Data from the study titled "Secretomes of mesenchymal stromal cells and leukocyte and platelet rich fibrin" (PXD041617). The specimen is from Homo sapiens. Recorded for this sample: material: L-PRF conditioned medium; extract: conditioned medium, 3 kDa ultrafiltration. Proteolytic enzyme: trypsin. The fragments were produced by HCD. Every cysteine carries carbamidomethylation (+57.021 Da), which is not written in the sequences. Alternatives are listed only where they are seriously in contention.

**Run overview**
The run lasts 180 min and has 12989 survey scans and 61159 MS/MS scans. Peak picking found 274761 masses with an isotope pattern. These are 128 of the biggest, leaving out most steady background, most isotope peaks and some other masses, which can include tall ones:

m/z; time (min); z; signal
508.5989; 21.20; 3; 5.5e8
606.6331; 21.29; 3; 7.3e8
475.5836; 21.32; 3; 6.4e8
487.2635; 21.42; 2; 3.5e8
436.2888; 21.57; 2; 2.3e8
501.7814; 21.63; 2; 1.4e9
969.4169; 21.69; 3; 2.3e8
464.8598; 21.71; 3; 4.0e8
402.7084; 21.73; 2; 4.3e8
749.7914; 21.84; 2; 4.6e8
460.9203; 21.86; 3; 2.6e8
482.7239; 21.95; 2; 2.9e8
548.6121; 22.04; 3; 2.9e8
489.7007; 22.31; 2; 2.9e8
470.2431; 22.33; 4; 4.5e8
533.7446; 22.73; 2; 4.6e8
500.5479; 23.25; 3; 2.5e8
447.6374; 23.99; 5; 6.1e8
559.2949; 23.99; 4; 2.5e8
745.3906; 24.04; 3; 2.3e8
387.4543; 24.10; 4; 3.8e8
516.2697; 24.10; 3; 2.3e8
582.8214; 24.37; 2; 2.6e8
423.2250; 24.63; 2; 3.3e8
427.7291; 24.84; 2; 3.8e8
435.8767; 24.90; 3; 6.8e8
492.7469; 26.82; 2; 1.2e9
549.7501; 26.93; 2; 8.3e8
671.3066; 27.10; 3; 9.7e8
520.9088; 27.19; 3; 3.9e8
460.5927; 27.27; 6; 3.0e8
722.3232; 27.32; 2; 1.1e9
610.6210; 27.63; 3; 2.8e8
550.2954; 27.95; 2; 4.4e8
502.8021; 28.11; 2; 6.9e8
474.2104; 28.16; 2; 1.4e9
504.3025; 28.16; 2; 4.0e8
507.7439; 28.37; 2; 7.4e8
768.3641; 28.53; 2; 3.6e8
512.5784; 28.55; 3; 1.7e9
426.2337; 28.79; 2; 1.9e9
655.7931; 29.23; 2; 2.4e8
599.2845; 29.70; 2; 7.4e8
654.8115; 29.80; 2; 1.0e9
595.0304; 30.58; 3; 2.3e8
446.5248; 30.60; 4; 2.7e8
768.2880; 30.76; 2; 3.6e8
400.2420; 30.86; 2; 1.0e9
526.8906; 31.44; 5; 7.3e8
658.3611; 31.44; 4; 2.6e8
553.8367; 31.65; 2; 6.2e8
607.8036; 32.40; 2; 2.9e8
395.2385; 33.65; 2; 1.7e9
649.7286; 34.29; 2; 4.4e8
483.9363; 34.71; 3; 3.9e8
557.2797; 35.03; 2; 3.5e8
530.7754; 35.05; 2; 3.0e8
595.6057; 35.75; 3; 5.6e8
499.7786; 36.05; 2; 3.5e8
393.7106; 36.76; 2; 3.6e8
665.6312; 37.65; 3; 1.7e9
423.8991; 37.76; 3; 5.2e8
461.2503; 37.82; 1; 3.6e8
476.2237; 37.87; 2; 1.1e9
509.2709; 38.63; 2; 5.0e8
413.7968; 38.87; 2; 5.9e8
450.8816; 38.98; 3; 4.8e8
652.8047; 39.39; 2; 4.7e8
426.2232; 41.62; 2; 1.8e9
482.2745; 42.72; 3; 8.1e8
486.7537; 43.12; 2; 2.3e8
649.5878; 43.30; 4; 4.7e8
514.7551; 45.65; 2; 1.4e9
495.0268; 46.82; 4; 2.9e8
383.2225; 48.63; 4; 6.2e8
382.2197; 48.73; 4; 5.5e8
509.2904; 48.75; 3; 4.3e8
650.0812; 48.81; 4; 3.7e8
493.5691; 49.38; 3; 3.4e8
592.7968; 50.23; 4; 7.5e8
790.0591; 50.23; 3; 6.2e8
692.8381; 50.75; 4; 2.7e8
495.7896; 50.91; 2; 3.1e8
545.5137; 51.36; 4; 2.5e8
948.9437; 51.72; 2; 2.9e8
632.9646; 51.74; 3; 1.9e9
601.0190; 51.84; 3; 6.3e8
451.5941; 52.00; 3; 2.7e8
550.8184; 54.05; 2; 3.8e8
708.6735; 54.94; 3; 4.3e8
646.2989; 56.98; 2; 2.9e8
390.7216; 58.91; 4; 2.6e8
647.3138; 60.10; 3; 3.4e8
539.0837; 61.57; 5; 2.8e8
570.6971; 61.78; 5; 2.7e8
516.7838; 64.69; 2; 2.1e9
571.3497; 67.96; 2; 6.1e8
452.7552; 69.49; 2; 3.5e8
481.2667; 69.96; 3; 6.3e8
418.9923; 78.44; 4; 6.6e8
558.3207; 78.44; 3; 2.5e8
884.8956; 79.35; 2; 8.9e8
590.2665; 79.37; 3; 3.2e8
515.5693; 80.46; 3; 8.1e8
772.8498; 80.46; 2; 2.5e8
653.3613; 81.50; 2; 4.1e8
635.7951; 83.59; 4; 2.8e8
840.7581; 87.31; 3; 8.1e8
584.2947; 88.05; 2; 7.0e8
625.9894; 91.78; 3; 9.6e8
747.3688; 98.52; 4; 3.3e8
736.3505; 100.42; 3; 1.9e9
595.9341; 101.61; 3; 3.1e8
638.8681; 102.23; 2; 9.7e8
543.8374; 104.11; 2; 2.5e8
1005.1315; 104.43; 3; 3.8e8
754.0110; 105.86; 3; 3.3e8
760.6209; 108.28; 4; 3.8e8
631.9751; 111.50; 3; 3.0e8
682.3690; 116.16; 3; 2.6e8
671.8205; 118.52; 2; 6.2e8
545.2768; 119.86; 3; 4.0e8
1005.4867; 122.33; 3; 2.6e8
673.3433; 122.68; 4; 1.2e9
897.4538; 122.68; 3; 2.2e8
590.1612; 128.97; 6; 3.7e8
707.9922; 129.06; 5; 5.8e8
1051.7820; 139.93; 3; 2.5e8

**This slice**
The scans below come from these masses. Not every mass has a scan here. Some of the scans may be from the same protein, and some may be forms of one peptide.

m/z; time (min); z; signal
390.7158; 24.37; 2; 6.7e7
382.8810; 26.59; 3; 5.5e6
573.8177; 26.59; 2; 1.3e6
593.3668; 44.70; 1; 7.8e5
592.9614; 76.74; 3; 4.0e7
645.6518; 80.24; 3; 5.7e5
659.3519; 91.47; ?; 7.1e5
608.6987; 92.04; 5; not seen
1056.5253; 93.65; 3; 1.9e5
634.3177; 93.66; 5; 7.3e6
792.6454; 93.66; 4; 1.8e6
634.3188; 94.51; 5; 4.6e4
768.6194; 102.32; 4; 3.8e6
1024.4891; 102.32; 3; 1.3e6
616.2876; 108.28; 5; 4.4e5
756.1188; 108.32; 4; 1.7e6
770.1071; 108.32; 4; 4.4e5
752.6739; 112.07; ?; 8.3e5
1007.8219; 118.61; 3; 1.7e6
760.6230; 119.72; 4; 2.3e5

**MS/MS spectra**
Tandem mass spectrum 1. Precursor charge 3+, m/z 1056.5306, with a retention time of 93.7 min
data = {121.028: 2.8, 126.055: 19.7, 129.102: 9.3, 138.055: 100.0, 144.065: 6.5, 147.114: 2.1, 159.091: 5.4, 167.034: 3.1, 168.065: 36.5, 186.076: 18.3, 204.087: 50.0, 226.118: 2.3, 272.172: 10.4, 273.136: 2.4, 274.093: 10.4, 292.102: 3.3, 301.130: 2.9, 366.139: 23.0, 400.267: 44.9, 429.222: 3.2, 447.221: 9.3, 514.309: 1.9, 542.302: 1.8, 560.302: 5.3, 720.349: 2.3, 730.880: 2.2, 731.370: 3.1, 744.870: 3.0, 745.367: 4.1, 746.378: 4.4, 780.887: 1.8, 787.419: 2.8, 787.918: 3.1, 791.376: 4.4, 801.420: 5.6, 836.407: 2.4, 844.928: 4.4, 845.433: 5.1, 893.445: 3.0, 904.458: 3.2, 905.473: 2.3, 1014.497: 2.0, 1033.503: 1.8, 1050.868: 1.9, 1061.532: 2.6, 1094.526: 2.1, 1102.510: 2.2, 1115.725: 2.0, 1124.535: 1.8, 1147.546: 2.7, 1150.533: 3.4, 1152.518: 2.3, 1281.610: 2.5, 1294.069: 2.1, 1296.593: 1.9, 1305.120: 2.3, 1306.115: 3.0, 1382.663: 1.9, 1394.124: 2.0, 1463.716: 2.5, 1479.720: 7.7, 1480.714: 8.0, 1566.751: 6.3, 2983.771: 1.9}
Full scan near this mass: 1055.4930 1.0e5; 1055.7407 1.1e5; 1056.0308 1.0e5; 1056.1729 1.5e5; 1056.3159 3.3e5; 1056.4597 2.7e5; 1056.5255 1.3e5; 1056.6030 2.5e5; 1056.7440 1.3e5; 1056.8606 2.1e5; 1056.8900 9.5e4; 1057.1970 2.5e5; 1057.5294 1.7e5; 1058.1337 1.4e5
Assignment: KNWIQYKEGFGHLSPTGTTEFWLGNEK
Confidence: 0.90
Could also be: nothing close
Source protein: Fibrinogen gamma chain (FGG, P02679)
Annotated peaks: {"129.102": "y1-18", "147.114": "y1", "159.091": "Imm-W", "226.118": "b2-17", "429.222": "b3", "447.221": "y4", "514.309": "a4", "542.302": "b4", "560.302": "y5", "744.870": "b12(2+)", "745.367": "b12(2+) isotope", "746.378": "y6", "801.420": "b13(2+)", "836.407": "b14-17(2+)", "844.928": "b14(2+)", "845.433": "b14(2+) isotope", "893.445": "y7", "1014.497": "b18-17(2+)", "1050.868": "p-17(3+)", "1281.610": "y11", "1305.120": "y23-17(2+)", "1382.663": "y12", "1479.720": "y13", "1480.714": "y13 isotope", "1566.751": "y14"}

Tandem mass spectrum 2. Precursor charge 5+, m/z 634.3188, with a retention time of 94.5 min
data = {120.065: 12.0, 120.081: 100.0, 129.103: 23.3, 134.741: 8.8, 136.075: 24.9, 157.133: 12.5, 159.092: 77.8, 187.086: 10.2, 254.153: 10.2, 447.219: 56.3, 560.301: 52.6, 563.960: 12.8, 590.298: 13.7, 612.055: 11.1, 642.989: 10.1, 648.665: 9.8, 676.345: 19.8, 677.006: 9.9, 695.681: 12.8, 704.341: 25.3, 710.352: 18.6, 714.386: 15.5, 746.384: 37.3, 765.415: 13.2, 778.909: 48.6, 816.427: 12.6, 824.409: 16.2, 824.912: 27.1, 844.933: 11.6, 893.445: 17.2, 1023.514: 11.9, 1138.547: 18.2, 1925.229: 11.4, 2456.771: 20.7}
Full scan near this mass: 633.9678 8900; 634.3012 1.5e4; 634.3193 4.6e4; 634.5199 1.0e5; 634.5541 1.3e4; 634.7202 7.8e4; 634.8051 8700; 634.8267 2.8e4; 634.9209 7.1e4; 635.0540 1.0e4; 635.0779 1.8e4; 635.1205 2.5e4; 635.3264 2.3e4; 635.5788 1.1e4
Same neutral mass as scan 1, at another charge. Shared peaks include that scan's b14(2+), y4, y5, y6 and y7.
Assignment: KNWIQYKEGFGHLSPTGTTEFWLGNEK
Confidence: 0.90
Could also be: nothing close
Source protein: Fibrinogen gamma chain (FGG, P02679)
Annotated peaks: {"120.081": "Imm-F", "129.103": "y1-18", "136.075": "Imm-Y", "159.092": "Imm-W", "187.086": "y3-17(2+)", "447.219": "y4", "560.301": "y5", "648.665": "b17(3+)", "676.345": "b11(2+)", "746.384": "y6", "844.933": "b14(2+)", "893.445": "y7"}

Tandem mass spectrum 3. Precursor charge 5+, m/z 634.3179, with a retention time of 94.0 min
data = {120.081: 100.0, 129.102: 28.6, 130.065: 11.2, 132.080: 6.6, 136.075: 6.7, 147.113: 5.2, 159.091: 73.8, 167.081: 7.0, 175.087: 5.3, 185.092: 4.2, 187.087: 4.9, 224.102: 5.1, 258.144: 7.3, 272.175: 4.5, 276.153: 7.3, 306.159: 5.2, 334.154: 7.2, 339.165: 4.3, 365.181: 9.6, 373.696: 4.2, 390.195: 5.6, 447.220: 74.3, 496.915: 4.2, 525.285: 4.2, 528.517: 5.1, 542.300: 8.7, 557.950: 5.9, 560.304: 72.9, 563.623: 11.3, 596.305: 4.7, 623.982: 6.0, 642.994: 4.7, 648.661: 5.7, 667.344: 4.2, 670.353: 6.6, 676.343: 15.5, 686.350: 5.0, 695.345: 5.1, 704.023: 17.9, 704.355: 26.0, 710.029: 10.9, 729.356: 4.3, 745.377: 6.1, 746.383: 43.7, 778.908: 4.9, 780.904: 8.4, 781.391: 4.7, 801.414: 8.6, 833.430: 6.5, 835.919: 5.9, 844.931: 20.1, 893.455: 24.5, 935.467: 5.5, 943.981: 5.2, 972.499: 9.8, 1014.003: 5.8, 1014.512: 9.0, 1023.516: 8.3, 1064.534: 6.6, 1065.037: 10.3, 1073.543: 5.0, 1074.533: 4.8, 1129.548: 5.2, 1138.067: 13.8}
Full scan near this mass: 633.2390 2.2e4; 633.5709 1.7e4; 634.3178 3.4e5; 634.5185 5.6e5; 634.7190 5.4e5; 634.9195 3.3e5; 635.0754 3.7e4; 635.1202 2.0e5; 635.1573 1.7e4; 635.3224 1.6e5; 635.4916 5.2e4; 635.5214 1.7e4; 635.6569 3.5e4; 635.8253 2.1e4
The same precursor as scan 2. Shared peaks include that scan's b11(2+), b14(2+), b17(3+), y4, y5, y6 and y7.
Assignment: KNWIQYKEGFGHLSPTGTTEFWLGNEK
Confidence: 0.99
Could also be: nothing close
Source protein: Fibrinogen gamma chain (FGG, P02679)
Annotated peaks: {"120.081": "Imm-F", "129.102": "y1-18", "136.075": "Imm-Y", "147.113": "y1", "159.091": "Imm-W", "167.081": "int SP-18", "185.092": "int SP", "187.087": "y3-17(2+)", "258.144": "y2-18", "276.153": "y2", "306.159": "int FW-28", "334.154": "int FW", "365.181": "y6-17(2+)", "373.696": "y6(2+)", "390.195": "y3", "447.220": "y4", "496.915": "b12(3+)", "525.285": "b4-17", "560.304": "y5", "563.623": "b14(3+)", "648.661": "b17(3+)", "667.344": "b11-18(2+)", "676.343": "b11(2+)", "729.356": "y6-17", "746.383": "y6", "801.414": "b13(2+)", "833.430": "b6", "835.919": "b14-18(2+)", "844.931": "b14(2+)", "893.455": "y7", "935.467": "b16-17(2+)", "943.981": "b16(2+)", "972.499": "b17(2+)", "1014.003": "b18-18(2+)", "1014.512": "b18-17(2+)", "1064.534": "b19-18(2+)", "1065.037": "b19-18(2+) isotope", "1073.543": "b19(2+)", "1129.548": "b20-17(2+)", "1138.067": "b20(2+)"}

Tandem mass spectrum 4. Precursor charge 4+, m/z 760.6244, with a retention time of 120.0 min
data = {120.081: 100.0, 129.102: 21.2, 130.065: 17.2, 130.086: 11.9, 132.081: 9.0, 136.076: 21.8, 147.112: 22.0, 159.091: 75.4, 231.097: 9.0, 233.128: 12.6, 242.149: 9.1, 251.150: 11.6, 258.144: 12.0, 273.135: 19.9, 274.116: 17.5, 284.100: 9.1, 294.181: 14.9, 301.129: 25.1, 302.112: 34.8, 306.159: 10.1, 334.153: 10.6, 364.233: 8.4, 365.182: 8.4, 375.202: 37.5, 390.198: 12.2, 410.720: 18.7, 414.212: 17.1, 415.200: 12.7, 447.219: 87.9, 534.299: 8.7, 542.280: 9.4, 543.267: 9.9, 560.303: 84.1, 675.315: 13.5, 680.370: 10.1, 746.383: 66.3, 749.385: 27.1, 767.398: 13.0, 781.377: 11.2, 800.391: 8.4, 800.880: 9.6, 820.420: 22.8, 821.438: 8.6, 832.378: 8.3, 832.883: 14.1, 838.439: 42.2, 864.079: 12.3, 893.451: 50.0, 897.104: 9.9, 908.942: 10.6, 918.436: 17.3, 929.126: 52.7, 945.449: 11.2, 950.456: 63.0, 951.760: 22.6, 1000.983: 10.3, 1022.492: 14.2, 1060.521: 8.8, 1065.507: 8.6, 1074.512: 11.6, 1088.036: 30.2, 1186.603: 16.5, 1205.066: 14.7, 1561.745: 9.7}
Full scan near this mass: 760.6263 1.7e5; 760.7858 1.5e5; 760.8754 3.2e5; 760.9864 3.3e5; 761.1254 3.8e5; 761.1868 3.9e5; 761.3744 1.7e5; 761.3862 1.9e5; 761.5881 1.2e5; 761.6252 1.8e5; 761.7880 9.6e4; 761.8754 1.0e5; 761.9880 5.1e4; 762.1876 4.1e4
Relative to scan 3, this peptide measures about 128.08 Da lighter. Shared peaks include scan 3's y1, y3, y4, y5, y6 and y7.
Assignment: NWIQYKEGFGHLSPTGTTEFWLGNEK
Confidence: 0.90
Could also be: nothing close
Source protein: Fibrinogen gamma chain (FGG, P02679)
Annotated peaks: {"120.081": "Imm-F", "129.102": "y1-18", "130.086": "y1-17", "136.076": "Imm-Y", "147.112": "y1", "159.091": "Imm-W", "231.097": "int TE", "242.149": "int IQ", "251.150": "int HL", "258.144": "y2-18", "273.135": "a2", "284.100": "b2-17", "301.129": "b2", "306.159": "int FW-28", "334.153": "int FW", "365.182": "y6-17(2+)", "390.198": "y3", "414.212": "b3", "447.219": "y4", "560.303": "y5", "746.383": "y6", "893.451": "y7", "908.942": "y16(2+)", "945.449": "b7-17", "950.456": "b17-17(2+)", "1000.983": "b18-17(2+)", "1022.492": "y8", "1065.507": "b19-17(2+)"}

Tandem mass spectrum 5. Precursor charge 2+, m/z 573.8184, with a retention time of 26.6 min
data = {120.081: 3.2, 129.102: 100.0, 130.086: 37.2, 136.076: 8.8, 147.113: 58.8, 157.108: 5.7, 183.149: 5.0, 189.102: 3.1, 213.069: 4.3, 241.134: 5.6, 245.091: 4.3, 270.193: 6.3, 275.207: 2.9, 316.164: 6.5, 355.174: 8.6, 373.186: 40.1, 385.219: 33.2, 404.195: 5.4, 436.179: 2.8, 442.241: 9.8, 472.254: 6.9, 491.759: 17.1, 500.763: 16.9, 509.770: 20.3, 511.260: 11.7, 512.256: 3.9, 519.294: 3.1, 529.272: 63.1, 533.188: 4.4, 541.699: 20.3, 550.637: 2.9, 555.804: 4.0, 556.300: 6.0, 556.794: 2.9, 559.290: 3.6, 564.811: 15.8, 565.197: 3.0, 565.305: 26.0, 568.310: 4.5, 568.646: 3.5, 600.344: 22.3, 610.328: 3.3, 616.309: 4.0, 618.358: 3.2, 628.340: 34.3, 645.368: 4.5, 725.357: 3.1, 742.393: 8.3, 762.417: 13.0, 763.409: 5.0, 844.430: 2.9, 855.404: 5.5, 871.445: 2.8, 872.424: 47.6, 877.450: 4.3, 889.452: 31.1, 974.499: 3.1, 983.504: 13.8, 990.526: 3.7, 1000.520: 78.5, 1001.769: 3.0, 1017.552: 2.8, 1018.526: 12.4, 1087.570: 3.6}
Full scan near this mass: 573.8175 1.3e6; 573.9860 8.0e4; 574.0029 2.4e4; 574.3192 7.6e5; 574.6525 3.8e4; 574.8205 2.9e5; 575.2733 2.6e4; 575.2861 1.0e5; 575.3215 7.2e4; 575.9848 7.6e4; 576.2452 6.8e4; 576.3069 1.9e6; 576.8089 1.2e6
Assignment: RLDGSVD(-h2o)FKK
Confidence: 0.90
Could also be: nothing close
Source protein: Fibrinogen gamma chain (FGG, P02679)
Annotated peaks: {"120.081": "Imm-F", "129.102": "y1-18", "130.086": "y1-17", "147.113": "y1", "245.091": "int D(-h2o)F", "270.193": "b2", "275.207": "y2", "373.186": "int D(-h2o)FK", "385.219": "b3", "442.241": "b4", "472.254": "int VD(-h2o)FK", "491.759": "b9-18(2+)", "500.763": "b9(2+)", "511.260": "b5-18", "519.294": "y4", "529.272": "b5", "564.811": "p-18(2+)", "565.305": "p-17(2+)", "600.344": "y5-18", "610.328": "b6-18", "618.358": "y5", "628.340": "b6", "725.357": "b7", "762.417": "y7", "844.430": "a8", "855.404": "b8-17", "872.424": "b8", "877.450": "y8", "983.504": "b9-17", "990.526": "y9", "1000.520": "b9"}

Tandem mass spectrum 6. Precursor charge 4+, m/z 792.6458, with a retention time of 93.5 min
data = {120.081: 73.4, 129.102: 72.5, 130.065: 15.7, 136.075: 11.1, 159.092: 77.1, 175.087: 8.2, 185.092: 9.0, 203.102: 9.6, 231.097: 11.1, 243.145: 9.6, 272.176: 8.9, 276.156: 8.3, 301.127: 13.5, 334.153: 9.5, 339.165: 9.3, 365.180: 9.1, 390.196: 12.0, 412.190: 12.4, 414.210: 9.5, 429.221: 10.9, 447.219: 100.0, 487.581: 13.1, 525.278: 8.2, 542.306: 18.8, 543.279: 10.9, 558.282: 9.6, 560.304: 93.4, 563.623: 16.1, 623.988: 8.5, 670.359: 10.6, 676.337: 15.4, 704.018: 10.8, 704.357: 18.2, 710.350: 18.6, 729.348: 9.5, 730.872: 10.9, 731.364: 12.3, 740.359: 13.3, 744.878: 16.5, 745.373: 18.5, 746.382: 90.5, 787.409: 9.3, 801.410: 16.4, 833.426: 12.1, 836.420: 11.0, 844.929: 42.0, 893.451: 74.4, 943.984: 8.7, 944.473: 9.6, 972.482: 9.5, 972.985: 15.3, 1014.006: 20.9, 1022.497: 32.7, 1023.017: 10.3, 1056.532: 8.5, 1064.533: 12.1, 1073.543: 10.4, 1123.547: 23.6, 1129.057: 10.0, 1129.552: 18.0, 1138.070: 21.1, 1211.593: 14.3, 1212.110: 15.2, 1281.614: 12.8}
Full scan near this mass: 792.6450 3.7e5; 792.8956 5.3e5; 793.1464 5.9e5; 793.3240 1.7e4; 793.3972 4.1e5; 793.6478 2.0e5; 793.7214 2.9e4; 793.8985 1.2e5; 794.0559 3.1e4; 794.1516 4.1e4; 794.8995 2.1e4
Same neutral mass as scan 3, in a different charge state and at about the same time. The peaks in common include scan 3's b19(2+), b20(2+), y2, y3, y4, y5, y6 and y7.
Assignment: KNWIQYKEGFGHLSPTGTTEFWLGNEK
Confidence: 0.99
Could also be: nothing close
Source protein: Fibrinogen gamma chain (FGG, P02679)
Annotated peaks: {"120.081": "Imm-F", "129.102": "y1-18", "136.075": "Imm-Y", "159.092": "Imm-W", "185.092": "int SP", "203.102": "int TT", "231.097": "int TE", "243.145": "b2", "276.156": "y2", "301.127": "int NW", "334.153": "int FW", "365.180": "y6-17(2+)", "390.196": "y3", "412.190": "b3-17", "414.210": "int NWI", "429.221": "b3", "447.219": "y4", "525.278": "b4-17", "542.306": "b4", "543.279": "y5-17", "560.304": "y5", "563.623": "b14(3+)", "670.359": "b5", "676.337": "b11(2+)", "729.348": "y6-17", "731.364": "y13-18(2+)", "740.359": "y13(2+)", "744.878": "b12(2+)", "745.373": "b12(2+) isotope", "746.382": "y6", "801.410": "b13(2+)", "833.426": "b6", "836.420": "b14-17(2+)", "844.929": "b14(2+)", "893.451": "y7", "943.984": "b16(2+)", "972.482": "b17(2+)", "972.985": "b17(2+) isotope", "1014.006": "b18-18(2+)", "1022.497": "y8", "1023.017": "b18(2+)", "1064.533": "b19-18(2+)", "1073.543": "b19(2+)", "1123.547": "y9", "1129.057": "b20-18(2+)", "1129.552": "b20-17(2+)", "1138.070": "b20(2+)", "1211.593": "b21(2+)", "1281.614": "y11"}

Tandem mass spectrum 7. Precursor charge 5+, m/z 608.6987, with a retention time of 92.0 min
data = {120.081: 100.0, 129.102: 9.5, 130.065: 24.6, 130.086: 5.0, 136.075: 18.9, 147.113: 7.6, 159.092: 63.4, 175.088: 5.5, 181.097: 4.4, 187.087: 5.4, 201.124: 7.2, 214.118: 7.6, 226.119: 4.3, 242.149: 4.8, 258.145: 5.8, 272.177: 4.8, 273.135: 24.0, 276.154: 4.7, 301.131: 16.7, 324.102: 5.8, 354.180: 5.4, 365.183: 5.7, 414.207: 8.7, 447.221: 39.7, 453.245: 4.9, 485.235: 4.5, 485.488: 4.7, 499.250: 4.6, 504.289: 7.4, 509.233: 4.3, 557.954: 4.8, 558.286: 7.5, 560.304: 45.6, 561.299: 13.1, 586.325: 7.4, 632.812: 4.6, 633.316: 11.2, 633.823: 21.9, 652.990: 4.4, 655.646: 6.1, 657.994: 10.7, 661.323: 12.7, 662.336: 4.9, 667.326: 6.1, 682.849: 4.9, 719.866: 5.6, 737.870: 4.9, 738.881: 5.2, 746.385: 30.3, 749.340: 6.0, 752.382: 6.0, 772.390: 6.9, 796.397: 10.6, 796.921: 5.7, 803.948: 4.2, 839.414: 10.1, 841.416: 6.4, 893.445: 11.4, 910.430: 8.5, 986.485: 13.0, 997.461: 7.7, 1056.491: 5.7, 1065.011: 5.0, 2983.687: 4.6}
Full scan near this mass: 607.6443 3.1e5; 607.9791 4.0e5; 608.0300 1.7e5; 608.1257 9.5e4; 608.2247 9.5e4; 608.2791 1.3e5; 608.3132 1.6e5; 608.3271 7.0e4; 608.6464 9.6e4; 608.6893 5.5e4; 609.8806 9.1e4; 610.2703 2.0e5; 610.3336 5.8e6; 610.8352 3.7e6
The same neutral mass as scan 4, in a different charge state, but 28 min earlier. Recurring here: that scan's b2, b3, y1, y4, y5, y6 and y7.
Assignment: NWIQYKEGFGHLSPTGTTEFWLGNEK
Confidence: 0.90
Could also be: nothing close
Source protein: Fibrinogen gamma chain (FGG, P02679)
Annotated peaks: {"120.081": "Imm-F", "129.102": "y1-18", "130.086": "y1-17", "136.075": "Imm-Y", "147.113": "y1", "159.092": "Imm-W", "187.087": "y3-17(2+)", "201.124": "int LS", "242.149": "int IQ", "258.145": "y2-18", "273.135": "a2", "276.154": "y2", "301.131": "b2", "365.183": "y6-17(2+)", "414.207": "b3", "447.221": "y4", "560.304": "y5", "746.385": "y6", "893.445": "y7", "1065.011": "b19-18(2+)"}

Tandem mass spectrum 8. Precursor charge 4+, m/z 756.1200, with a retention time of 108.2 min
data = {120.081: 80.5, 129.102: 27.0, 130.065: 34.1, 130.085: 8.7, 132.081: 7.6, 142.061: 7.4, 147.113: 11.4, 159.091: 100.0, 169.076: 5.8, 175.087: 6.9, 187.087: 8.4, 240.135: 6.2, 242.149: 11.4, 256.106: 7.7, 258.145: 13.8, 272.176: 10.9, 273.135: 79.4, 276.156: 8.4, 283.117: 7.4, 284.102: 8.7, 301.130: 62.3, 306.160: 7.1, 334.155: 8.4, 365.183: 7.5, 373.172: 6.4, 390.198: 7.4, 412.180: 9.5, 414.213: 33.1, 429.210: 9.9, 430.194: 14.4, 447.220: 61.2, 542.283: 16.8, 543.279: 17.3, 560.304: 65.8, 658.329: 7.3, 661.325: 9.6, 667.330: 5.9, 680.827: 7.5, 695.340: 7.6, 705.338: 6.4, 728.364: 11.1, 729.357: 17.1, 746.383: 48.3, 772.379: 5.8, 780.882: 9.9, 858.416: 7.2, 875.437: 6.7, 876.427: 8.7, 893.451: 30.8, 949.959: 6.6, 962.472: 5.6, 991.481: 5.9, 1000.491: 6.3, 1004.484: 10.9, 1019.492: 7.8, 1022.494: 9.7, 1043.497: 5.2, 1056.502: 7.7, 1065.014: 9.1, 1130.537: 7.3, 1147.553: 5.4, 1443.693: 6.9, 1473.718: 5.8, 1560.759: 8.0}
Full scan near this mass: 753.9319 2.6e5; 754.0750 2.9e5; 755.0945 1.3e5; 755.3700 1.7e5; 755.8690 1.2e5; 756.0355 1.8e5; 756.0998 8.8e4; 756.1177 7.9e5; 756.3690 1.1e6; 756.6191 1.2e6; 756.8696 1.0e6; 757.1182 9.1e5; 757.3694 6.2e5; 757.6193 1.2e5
Assignment: NWIQYKEGFGHLSPTGT(-h2o)TEFWLGNEK
Confidence: 0.40
Could also be: NWIQYKEGFGHLSPT(-h2o)GTTEFWLGNEK, probability 0.40; NWIQYKEGFGHLSPTGTT(-h2o)EFWLGNEK, probability 0.10
The peaks do not settle the modification site.
Source protein: Fibrinogen gamma chain (FGG, P02679)
Annotated peaks (top candidate): {"120.081": "Imm-F", "129.102": "y1-18", "130.085": "y1-17", "147.113": "y1", "159.091": "Imm-W", "187.087": "y3-17(2+)", "242.149": "int IQ", "258.145": "y2-18", "273.135": "a2", "276.156": "y2", "283.117": "b2-18", "284.102": "b2-17", "301.130": "b2", "306.160": "int FW-28", "334.155": "int FW", "365.183": "y6-17(2+)", "373.172": "y3-17", "390.198": "y3", "414.213": "b3", "429.210": "y4-18", "430.194": "y4-17", "447.220": "y4", "543.279": "y5-17", "560.304": "y5", "667.330": "b18(3+)", "680.827": "b11(2+)", "705.338": "b5", "729.357": "y6-17", "746.383": "y6", "780.882": "b13(2+)", "875.437": "y7-18", "876.427": "y7-17", "893.451": "y7", "949.959": "b17(2+)", "962.472": "b7", "991.481": "b18-18(2+)", "1000.491": "b18(2+)", "1004.484": "y8-18", "1019.492": "b8", "1022.494": "y8", "1056.502": "b19-17(2+)", "1065.014": "b19(2+)", "1443.693": "y13-18", "1473.718": "b12", "1560.759": "b13"}

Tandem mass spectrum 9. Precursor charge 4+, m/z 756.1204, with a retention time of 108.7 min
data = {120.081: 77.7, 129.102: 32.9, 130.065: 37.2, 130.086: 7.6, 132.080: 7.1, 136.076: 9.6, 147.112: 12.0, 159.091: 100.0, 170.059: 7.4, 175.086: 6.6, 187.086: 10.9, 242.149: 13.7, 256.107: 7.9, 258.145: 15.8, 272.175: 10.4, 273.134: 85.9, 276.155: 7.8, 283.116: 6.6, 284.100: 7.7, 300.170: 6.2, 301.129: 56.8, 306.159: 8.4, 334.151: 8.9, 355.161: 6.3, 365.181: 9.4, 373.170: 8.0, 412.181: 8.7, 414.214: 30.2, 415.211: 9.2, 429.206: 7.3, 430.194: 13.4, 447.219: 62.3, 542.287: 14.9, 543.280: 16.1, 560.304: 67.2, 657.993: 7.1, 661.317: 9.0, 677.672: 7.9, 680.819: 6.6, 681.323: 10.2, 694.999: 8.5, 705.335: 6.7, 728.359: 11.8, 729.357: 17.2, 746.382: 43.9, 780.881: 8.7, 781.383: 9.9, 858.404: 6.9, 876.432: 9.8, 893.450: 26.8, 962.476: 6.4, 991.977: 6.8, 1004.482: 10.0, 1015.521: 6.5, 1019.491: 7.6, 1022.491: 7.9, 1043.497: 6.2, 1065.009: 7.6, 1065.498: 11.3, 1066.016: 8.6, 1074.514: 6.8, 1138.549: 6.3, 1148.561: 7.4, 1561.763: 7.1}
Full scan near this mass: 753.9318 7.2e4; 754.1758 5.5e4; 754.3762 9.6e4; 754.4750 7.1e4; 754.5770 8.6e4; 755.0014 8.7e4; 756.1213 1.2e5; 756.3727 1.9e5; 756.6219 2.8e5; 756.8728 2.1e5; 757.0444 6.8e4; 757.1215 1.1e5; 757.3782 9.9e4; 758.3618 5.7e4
Assignment: NWIQYKEGFGHLSPTGT(-h2o)TEFWLGNEK
Confidence: 0.25
Could also be: NWIQYKEGFGHLSPTGTT(-h2o)EFWLGNEK, probability 0.25; NWIQYKEGFGHLSPT(-h2o)GTTEFWLGNEK, probability 0.25
The peaks do not settle the modification site.
Source protein: Fibrinogen gamma chain (FGG, P02679)
Annotated peaks (top candidate): {"120.081": "Imm-F", "129.102": "y1-18", "130.086": "y1-17", "136.076": "Imm-Y", "147.112": "y1", "159.091": "Imm-W", "187.086": "y3-17(2+)", "242.149": "int IQ", "258.145": "y2-18", "272.175": "int WI-28", "273.134": "a2", "276.155": "y2", "283.116": "b2-18", "284.100": "b2-17", "300.170": "int WI", "301.129": "b2", "365.181": "y6-17(2+)", "373.170": "y3-17", "414.214": "b3", "429.206": "y4-18", "430.194": "y4-17", "447.219": "y4", "542.287": "y5-18", "543.280": "y5-17", "560.304": "y5", "680.819": "b11(2+)", "681.323": "b11(2+) isotope", "705.335": "b5", "729.357": "y6-17", "746.382": "y6", "780.881": "b13(2+)", "781.383": "b13(2+) isotope", "876.432": "y7-17", "893.450": "y7", "962.476": "b7", "991.977": "b18-17(2+)", "1004.482": "y8-18", "1019.491": "b8", "1022.491": "y8", "1065.009": "b19(2+)", "1138.549": "b20(2+)", "1148.561": "b9-18"}

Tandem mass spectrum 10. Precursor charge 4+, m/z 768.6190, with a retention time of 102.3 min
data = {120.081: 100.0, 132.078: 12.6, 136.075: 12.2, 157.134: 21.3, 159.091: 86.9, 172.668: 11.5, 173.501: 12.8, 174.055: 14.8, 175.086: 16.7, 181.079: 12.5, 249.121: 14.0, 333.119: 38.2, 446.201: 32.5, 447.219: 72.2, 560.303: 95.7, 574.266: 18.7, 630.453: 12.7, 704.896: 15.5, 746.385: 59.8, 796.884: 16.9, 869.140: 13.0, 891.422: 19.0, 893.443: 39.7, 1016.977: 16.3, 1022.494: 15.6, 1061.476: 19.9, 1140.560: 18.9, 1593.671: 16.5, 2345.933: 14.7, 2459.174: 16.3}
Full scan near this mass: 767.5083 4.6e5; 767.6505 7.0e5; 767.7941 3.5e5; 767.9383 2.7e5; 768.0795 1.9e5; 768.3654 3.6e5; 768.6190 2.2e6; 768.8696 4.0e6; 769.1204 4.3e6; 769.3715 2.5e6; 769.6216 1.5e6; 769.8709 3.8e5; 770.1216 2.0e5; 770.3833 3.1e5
Assignment: NW(diox)IQYKEGFGHLSPTGTTEFWLGNEK
Confidence: 0.40
Could also be: nothing close
Source protein: Fibrinogen gamma chain (FGG, P02679), if the peptide is right
Annotated peaks: {"120.081": "Imm-F", "136.075": "Imm-Y", "159.091": "Imm-W", "333.119": "b2", "446.201": "b3", "447.219": "y4", "560.303": "y5", "574.266": "b4", "746.385": "y6", "796.884": "b13(2+)", "893.443": "y7", "1016.977": "b18-17(2+)", "1022.494": "y8"}

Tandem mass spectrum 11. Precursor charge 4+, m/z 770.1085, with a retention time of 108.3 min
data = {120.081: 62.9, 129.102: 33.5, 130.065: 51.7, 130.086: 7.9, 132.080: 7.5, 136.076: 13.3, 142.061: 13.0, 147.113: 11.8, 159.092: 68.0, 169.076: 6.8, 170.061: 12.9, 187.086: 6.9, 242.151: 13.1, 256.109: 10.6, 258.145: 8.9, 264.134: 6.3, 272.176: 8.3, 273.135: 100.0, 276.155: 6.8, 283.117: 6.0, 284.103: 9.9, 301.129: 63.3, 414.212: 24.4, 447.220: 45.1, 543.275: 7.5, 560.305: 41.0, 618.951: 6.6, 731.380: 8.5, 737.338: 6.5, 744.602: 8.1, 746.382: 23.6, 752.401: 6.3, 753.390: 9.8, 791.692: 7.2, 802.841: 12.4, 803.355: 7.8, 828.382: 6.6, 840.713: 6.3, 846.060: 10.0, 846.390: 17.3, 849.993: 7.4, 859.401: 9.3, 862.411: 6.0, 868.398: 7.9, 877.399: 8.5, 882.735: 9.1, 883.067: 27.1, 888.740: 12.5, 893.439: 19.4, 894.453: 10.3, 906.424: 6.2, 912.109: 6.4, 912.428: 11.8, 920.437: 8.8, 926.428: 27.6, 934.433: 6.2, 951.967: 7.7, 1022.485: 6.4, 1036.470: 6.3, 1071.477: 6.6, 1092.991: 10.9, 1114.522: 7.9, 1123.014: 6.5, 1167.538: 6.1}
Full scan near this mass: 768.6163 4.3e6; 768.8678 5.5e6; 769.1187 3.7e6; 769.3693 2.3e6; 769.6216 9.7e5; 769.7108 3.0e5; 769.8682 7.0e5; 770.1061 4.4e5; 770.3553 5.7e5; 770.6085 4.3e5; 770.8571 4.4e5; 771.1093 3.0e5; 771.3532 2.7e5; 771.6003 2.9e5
Compared with scan 4, this peptide measures about 37.94 Da heavier. Shared peaks include that scan's b2, b3, y1, y4, y5, y6 and y7.
Assignment: NWIQYKEGFGHLSPTGTTEFWLGNEK with a calcium ion in place of two protons (+37.947 Da); the site is not settled
Confidence: 0.90
Could also be: nothing close
Source protein: Fibrinogen gamma chain (FGG, P02679)
Annotated peaks: {"120.081": "Imm-F", "129.102": "y1-18", "130.086": "y1-17", "136.076": "Imm-Y", "147.113": "y1", "159.092": "Imm-W", "187.086": "y3-17(2+)", "242.151": "int IQ", "258.145": "y2-18", "273.135": "a2", "276.155": "y2", "283.117": "b2-18", "284.103": "b2-17", "301.129": "b2", "414.212": "b3", "447.220": "y4", "543.275": "y5-17", "560.305": "y5", "618.951": "y16(3+)", "746.382": "y6", "791.692": "y21(3+)", "802.841": "y14(2+)", "846.060": "y22(3+)", "846.390": "y22(3+) isotope", "859.401": "y15(2+)", "888.740": "y23(3+)", "893.439": "y7", "926.428": "y24(3+)", "1092.991": "b19(2+)", "1123.014": "y20(2+)"}

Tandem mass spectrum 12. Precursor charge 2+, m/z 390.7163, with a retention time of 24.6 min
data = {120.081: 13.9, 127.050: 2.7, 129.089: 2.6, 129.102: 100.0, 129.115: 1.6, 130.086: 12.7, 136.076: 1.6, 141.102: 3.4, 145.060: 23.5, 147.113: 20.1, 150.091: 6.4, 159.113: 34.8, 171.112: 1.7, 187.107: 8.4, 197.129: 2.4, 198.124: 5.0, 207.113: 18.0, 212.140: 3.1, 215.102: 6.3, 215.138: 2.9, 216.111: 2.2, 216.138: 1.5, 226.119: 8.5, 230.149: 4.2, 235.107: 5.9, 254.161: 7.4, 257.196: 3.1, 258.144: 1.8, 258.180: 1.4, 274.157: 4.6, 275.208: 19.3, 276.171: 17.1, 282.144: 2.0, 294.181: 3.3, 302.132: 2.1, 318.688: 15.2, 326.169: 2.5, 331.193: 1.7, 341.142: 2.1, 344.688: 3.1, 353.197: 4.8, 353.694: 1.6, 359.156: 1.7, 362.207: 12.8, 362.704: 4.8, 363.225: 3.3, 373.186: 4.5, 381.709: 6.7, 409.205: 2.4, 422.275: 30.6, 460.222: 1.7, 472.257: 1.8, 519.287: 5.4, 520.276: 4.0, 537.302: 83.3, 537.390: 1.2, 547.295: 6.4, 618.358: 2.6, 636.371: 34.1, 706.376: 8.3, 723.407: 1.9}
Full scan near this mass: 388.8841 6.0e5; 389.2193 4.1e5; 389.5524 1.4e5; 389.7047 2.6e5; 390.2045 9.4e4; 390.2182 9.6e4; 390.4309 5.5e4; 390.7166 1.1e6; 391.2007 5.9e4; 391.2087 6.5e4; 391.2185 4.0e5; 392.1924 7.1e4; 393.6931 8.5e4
Relative to scan 5, this peptide measures about 366.20 Da lighter. Shared peaks include that scan's y1 and y2. Shifted by that mass: that scan's b7 to 359.156 (b4 here).
Assignment: GSVDFKK
Confidence: 0.99
Could also be: nothing close
Source protein: Fibrinogen gamma chain (FGG, P02679)
Annotated peaks: {"120.081": "Imm-F", "127.050": "b2-18", "129.102": "y1-18", "130.086": "y1-17", "145.060": "b2", "147.113": "y1", "159.113": "int SV-28", "187.107": "int SV", "215.102": "int VD", "226.119": "b3-18", "257.196": "y2-18", "258.180": "y2-17", "275.208": "y2", "276.171": "int FK", "302.132": "int SVD", "318.688": "y5(2+)", "341.142": "b4-18", "353.197": "y6-18(2+)", "353.694": "y6-17(2+)", "359.156": "b4", "362.207": "y6(2+)", "381.709": "p-18(2+)", "422.275": "y3", "519.287": "y4-18", "520.276": "y4-17", "537.302": "y4", "618.358": "y5-18", "636.371": "y5", "706.376": "y6-17", "723.407": "y6"}

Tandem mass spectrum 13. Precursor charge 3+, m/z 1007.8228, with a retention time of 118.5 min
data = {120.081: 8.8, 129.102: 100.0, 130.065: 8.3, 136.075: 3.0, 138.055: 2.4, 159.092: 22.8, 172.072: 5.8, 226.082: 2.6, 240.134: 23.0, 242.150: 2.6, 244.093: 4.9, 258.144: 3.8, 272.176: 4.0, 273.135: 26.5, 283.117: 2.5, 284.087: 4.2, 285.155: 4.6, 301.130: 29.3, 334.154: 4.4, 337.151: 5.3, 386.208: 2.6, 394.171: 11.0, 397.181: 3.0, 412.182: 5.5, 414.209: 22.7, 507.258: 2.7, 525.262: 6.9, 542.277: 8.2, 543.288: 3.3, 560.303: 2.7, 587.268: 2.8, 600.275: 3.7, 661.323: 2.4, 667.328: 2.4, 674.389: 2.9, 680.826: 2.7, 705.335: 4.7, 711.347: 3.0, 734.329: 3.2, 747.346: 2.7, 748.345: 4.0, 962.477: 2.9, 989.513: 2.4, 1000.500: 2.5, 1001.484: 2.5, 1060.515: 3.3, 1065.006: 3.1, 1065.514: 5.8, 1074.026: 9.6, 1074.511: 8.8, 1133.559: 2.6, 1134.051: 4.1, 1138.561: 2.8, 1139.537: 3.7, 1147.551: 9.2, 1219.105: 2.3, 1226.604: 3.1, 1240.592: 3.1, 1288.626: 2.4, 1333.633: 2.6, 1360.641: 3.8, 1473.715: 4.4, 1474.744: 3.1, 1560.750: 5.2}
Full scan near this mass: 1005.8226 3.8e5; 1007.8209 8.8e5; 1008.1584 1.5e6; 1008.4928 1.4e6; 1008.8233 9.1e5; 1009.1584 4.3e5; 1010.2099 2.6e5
Assignment: not identified

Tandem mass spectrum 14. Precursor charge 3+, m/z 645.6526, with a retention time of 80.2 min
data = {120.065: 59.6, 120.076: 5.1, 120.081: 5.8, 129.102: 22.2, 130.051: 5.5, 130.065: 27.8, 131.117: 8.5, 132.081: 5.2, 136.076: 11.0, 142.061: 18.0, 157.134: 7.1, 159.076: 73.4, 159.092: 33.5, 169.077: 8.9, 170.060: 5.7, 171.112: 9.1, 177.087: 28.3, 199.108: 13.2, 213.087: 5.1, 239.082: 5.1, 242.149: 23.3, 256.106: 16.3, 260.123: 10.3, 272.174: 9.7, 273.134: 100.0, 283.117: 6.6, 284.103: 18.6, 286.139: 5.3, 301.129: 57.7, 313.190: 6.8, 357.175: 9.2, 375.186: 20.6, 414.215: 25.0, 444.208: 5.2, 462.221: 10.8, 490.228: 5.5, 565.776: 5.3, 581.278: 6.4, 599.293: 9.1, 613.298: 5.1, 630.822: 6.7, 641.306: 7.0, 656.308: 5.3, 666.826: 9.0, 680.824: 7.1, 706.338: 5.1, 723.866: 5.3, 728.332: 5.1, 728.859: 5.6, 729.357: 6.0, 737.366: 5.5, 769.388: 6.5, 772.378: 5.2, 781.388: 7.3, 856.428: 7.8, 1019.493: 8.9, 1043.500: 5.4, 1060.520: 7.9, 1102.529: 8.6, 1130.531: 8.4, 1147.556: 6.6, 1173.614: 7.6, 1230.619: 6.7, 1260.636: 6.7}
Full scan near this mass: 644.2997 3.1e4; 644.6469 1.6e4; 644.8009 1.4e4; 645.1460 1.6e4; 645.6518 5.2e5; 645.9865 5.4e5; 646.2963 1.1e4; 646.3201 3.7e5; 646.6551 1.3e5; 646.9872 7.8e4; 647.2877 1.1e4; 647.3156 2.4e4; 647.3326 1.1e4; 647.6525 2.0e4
Assignment: NWIQYKEGFGHLSPTGT
Confidence: 0.99
Could also be: nothing close
Source protein: Fibrinogen gamma chain (FGG, P02679)
Annotated peaks: {"120.065": "y1", "120.081": "Imm-F", "136.076": "Imm-Y", "159.076": "y2-18", "159.092": "Imm-W", "171.112": "int PT-28", "177.087": "y2", "199.108": "int PT", "242.149": "int IQ", "260.123": "y3-18", "273.134": "a2", "283.117": "b2-18", "284.103": "b2-17", "286.139": "int SPT", "301.129": "b2", "357.175": "y4-18", "375.186": "y4", "414.215": "b3", "444.208": "y5-18", "462.221": "y5", "680.824": "b11(2+)", "728.859": "b12-17(2+)", "729.357": "b12-17(2+) isotope", "737.366": "b12(2+)", "769.388": "y8", "772.378": "b13-17(2+)", "1019.493": "b8", "1230.619": "y12"}

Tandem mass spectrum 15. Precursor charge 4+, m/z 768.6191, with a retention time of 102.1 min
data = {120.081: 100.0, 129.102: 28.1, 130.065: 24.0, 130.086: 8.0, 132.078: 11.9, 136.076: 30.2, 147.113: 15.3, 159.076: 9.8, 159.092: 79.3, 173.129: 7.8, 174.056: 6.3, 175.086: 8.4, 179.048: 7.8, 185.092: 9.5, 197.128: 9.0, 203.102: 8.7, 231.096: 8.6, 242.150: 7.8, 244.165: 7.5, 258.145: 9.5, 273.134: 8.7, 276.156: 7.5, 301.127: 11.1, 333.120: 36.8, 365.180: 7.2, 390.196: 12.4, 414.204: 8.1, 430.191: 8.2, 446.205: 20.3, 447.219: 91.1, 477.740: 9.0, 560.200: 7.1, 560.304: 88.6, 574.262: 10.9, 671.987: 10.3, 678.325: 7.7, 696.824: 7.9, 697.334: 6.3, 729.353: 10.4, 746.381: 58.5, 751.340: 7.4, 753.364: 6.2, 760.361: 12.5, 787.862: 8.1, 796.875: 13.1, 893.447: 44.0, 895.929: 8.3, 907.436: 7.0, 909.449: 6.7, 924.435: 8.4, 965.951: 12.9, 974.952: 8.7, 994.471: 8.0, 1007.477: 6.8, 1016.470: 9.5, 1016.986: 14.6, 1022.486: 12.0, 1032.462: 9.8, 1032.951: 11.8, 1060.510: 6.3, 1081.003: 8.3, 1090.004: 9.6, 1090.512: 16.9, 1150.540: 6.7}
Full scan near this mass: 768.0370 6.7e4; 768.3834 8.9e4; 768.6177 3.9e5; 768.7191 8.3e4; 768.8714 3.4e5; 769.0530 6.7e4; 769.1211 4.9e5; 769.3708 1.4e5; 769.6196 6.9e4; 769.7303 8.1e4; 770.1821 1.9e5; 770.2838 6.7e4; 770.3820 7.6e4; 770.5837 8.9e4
Relative to scan 4, this peptide measures about 31.98 Da heavier. Recurring here: scan 4's y1, y3, y4, y5, y6, y7 and y8.
Assignment: NW(diox)IQYKEGFGHLSPTGTTEFWLGNEK
Confidence: 0.90
Could also be: nothing close
Source protein: Fibrinogen gamma chain (FGG, P02679)
Annotated peaks: {"120.081": "Imm-F", "129.102": "y1-18", "130.086": "y1-17", "136.076": "Imm-Y", "147.113": "y1", "159.076": "int TG", "159.092": "Imm-W", "185.092": "int SP", "203.102": "int TT", "231.096": "int TE", "242.150": "int IQ", "258.145": "y2-18", "276.156": "y2", "333.120": "b2", "365.180": "y6-17(2+)", "390.196": "y3", "430.191": "y4-17", "446.205": "b3", "447.219": "y4", "560.304": "y5", "574.262": "b4", "696.824": "b11(2+)", "729.353": "y6-17", "746.381": "y6", "753.364": "b12(2+)", "787.862": "b13-18(2+)", "796.875": "b13(2+)", "893.447": "y7", "895.929": "b15(2+)", "924.435": "b16(2+)", "965.951": "b17-18(2+)", "974.952": "b17(2+)", "994.471": "b7", "1016.470": "b18-18(2+)", "1016.986": "b18-17(2+)", "1022.486": "y8", "1081.003": "b19-18(2+)", "1090.004": "b19(2+)", "1090.512": "b19(2+) isotope"}

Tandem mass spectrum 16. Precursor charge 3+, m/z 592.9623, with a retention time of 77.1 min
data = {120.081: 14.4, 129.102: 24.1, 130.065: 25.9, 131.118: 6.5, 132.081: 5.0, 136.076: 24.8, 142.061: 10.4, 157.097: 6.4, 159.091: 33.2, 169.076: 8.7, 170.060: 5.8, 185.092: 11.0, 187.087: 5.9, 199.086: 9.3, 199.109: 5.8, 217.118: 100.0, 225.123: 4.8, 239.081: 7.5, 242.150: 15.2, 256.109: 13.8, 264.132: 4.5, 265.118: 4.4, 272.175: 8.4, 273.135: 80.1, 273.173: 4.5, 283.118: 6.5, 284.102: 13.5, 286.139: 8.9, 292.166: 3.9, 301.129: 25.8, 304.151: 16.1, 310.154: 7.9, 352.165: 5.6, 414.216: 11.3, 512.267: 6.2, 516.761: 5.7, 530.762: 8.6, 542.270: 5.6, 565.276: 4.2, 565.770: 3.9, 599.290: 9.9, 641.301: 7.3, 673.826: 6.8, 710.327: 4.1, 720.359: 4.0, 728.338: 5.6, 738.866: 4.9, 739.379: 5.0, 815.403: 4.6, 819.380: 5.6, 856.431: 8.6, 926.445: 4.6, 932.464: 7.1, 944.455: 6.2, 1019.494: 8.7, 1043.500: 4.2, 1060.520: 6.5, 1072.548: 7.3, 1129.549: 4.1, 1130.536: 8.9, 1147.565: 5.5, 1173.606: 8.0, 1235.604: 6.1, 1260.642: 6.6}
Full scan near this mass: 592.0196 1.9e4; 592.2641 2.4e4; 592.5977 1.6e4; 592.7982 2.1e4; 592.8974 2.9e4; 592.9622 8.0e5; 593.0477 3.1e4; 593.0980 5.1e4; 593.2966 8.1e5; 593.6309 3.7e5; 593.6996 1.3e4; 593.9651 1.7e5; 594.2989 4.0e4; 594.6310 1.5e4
Relative to scan 14, the neutral mass is about 158.07 Da lighter. Shared peaks include that scan's b2, b3 and b8. Shifted by that mass: scan 14's y4 to 217.118 (y2 here), y5 to 304.151 (y3 here), y12 to 1072.548 (y10 here).
Assignment: NWIQYKEGFGHLSPT
Confidence: 0.99
Could also be: nothing close
Source protein: Fibrinogen gamma chain (FGG, P02679)
Annotated peaks: {"120.081": "Imm-F", "136.076": "Imm-Y", "157.097": "int SP-28", "159.091": "Imm-W", "185.092": "int SP", "199.109": "y2-18", "217.118": "y2", "242.150": "int IQ", "273.135": "a2", "283.118": "b2-18", "284.102": "b2-17", "286.139": "y3-18", "292.166": "int YK", "301.129": "b2", "304.151": "y3", "414.216": "b3", "542.270": "b4", "673.826": "y12-17(2+)", "738.866": "y13(2+)", "815.403": "y8", "926.445": "y9-18", "944.455": "y9", "1019.494": "b8", "1072.548": "y10", "1235.604": "y11"}

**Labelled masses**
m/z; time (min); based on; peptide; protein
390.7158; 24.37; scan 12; GSVDFKK; FGG
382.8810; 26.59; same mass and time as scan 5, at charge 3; RLDGSVD(-h2o)FKK; FGG
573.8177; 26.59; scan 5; RLDGSVD(-h2o)FKK; FGG
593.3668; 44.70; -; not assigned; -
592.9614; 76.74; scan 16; NWIQYKEGFGHLSPT; FGG
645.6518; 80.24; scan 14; NWIQYKEGFGHLSPTGT; FGG
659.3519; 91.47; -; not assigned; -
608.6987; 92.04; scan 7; NWIQYKEGFGHLSPTGTTEFWLGNEK; FGG
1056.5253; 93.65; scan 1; KNWIQYKEGFGHLSPTGTTEFWLGNEK; FGG
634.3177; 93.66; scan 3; KNWIQYKEGFGHLSPTGTTEFWLGNEK; FGG
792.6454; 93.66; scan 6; KNWIQYKEGFGHLSPTGTTEFWLGNEK; FGG
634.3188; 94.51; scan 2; KNWIQYKEGFGHLSPTGTTEFWLGNEK; FGG
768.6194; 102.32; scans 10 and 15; NW(diox)IQYKEGFGHLSPTGTTEFWLGNEK; FGG
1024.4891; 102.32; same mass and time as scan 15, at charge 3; NW(diox)IQYKEGFGHLSPTGTTEFWLGNEK; FGG
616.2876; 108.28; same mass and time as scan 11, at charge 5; NWIQYKEGFGHLSPTGTTEFWLGNEK, carrying a calcium ion in place of two protons (+37.947 Da) at an undetermined site; FGG
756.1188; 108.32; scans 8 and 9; NWIQYKEGFGHLSPTGT(-h2o)TEFWLGNEK (site uncertain); FGG
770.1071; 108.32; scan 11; NWIQYKEGFGHLSPTGTTEFWLGNEK with a calcium ion in place of two protons (+37.947 Da) (unlocalised); FGG
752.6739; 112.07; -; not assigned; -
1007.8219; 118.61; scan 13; not assigned; -
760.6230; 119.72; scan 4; NWIQYKEGFGHLSPTGTTEFWLGNEK; FGG

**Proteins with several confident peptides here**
- Scans 1, 2, 3, 4, 5, 6, 7, 8, 9, 11, 12, 14, 15 and 16: 6 peptides of Fibrinogen gamma chain (FGG, P02679). These scans cover residues 223-258 of its 453 residues. Scan 10 may belong here too.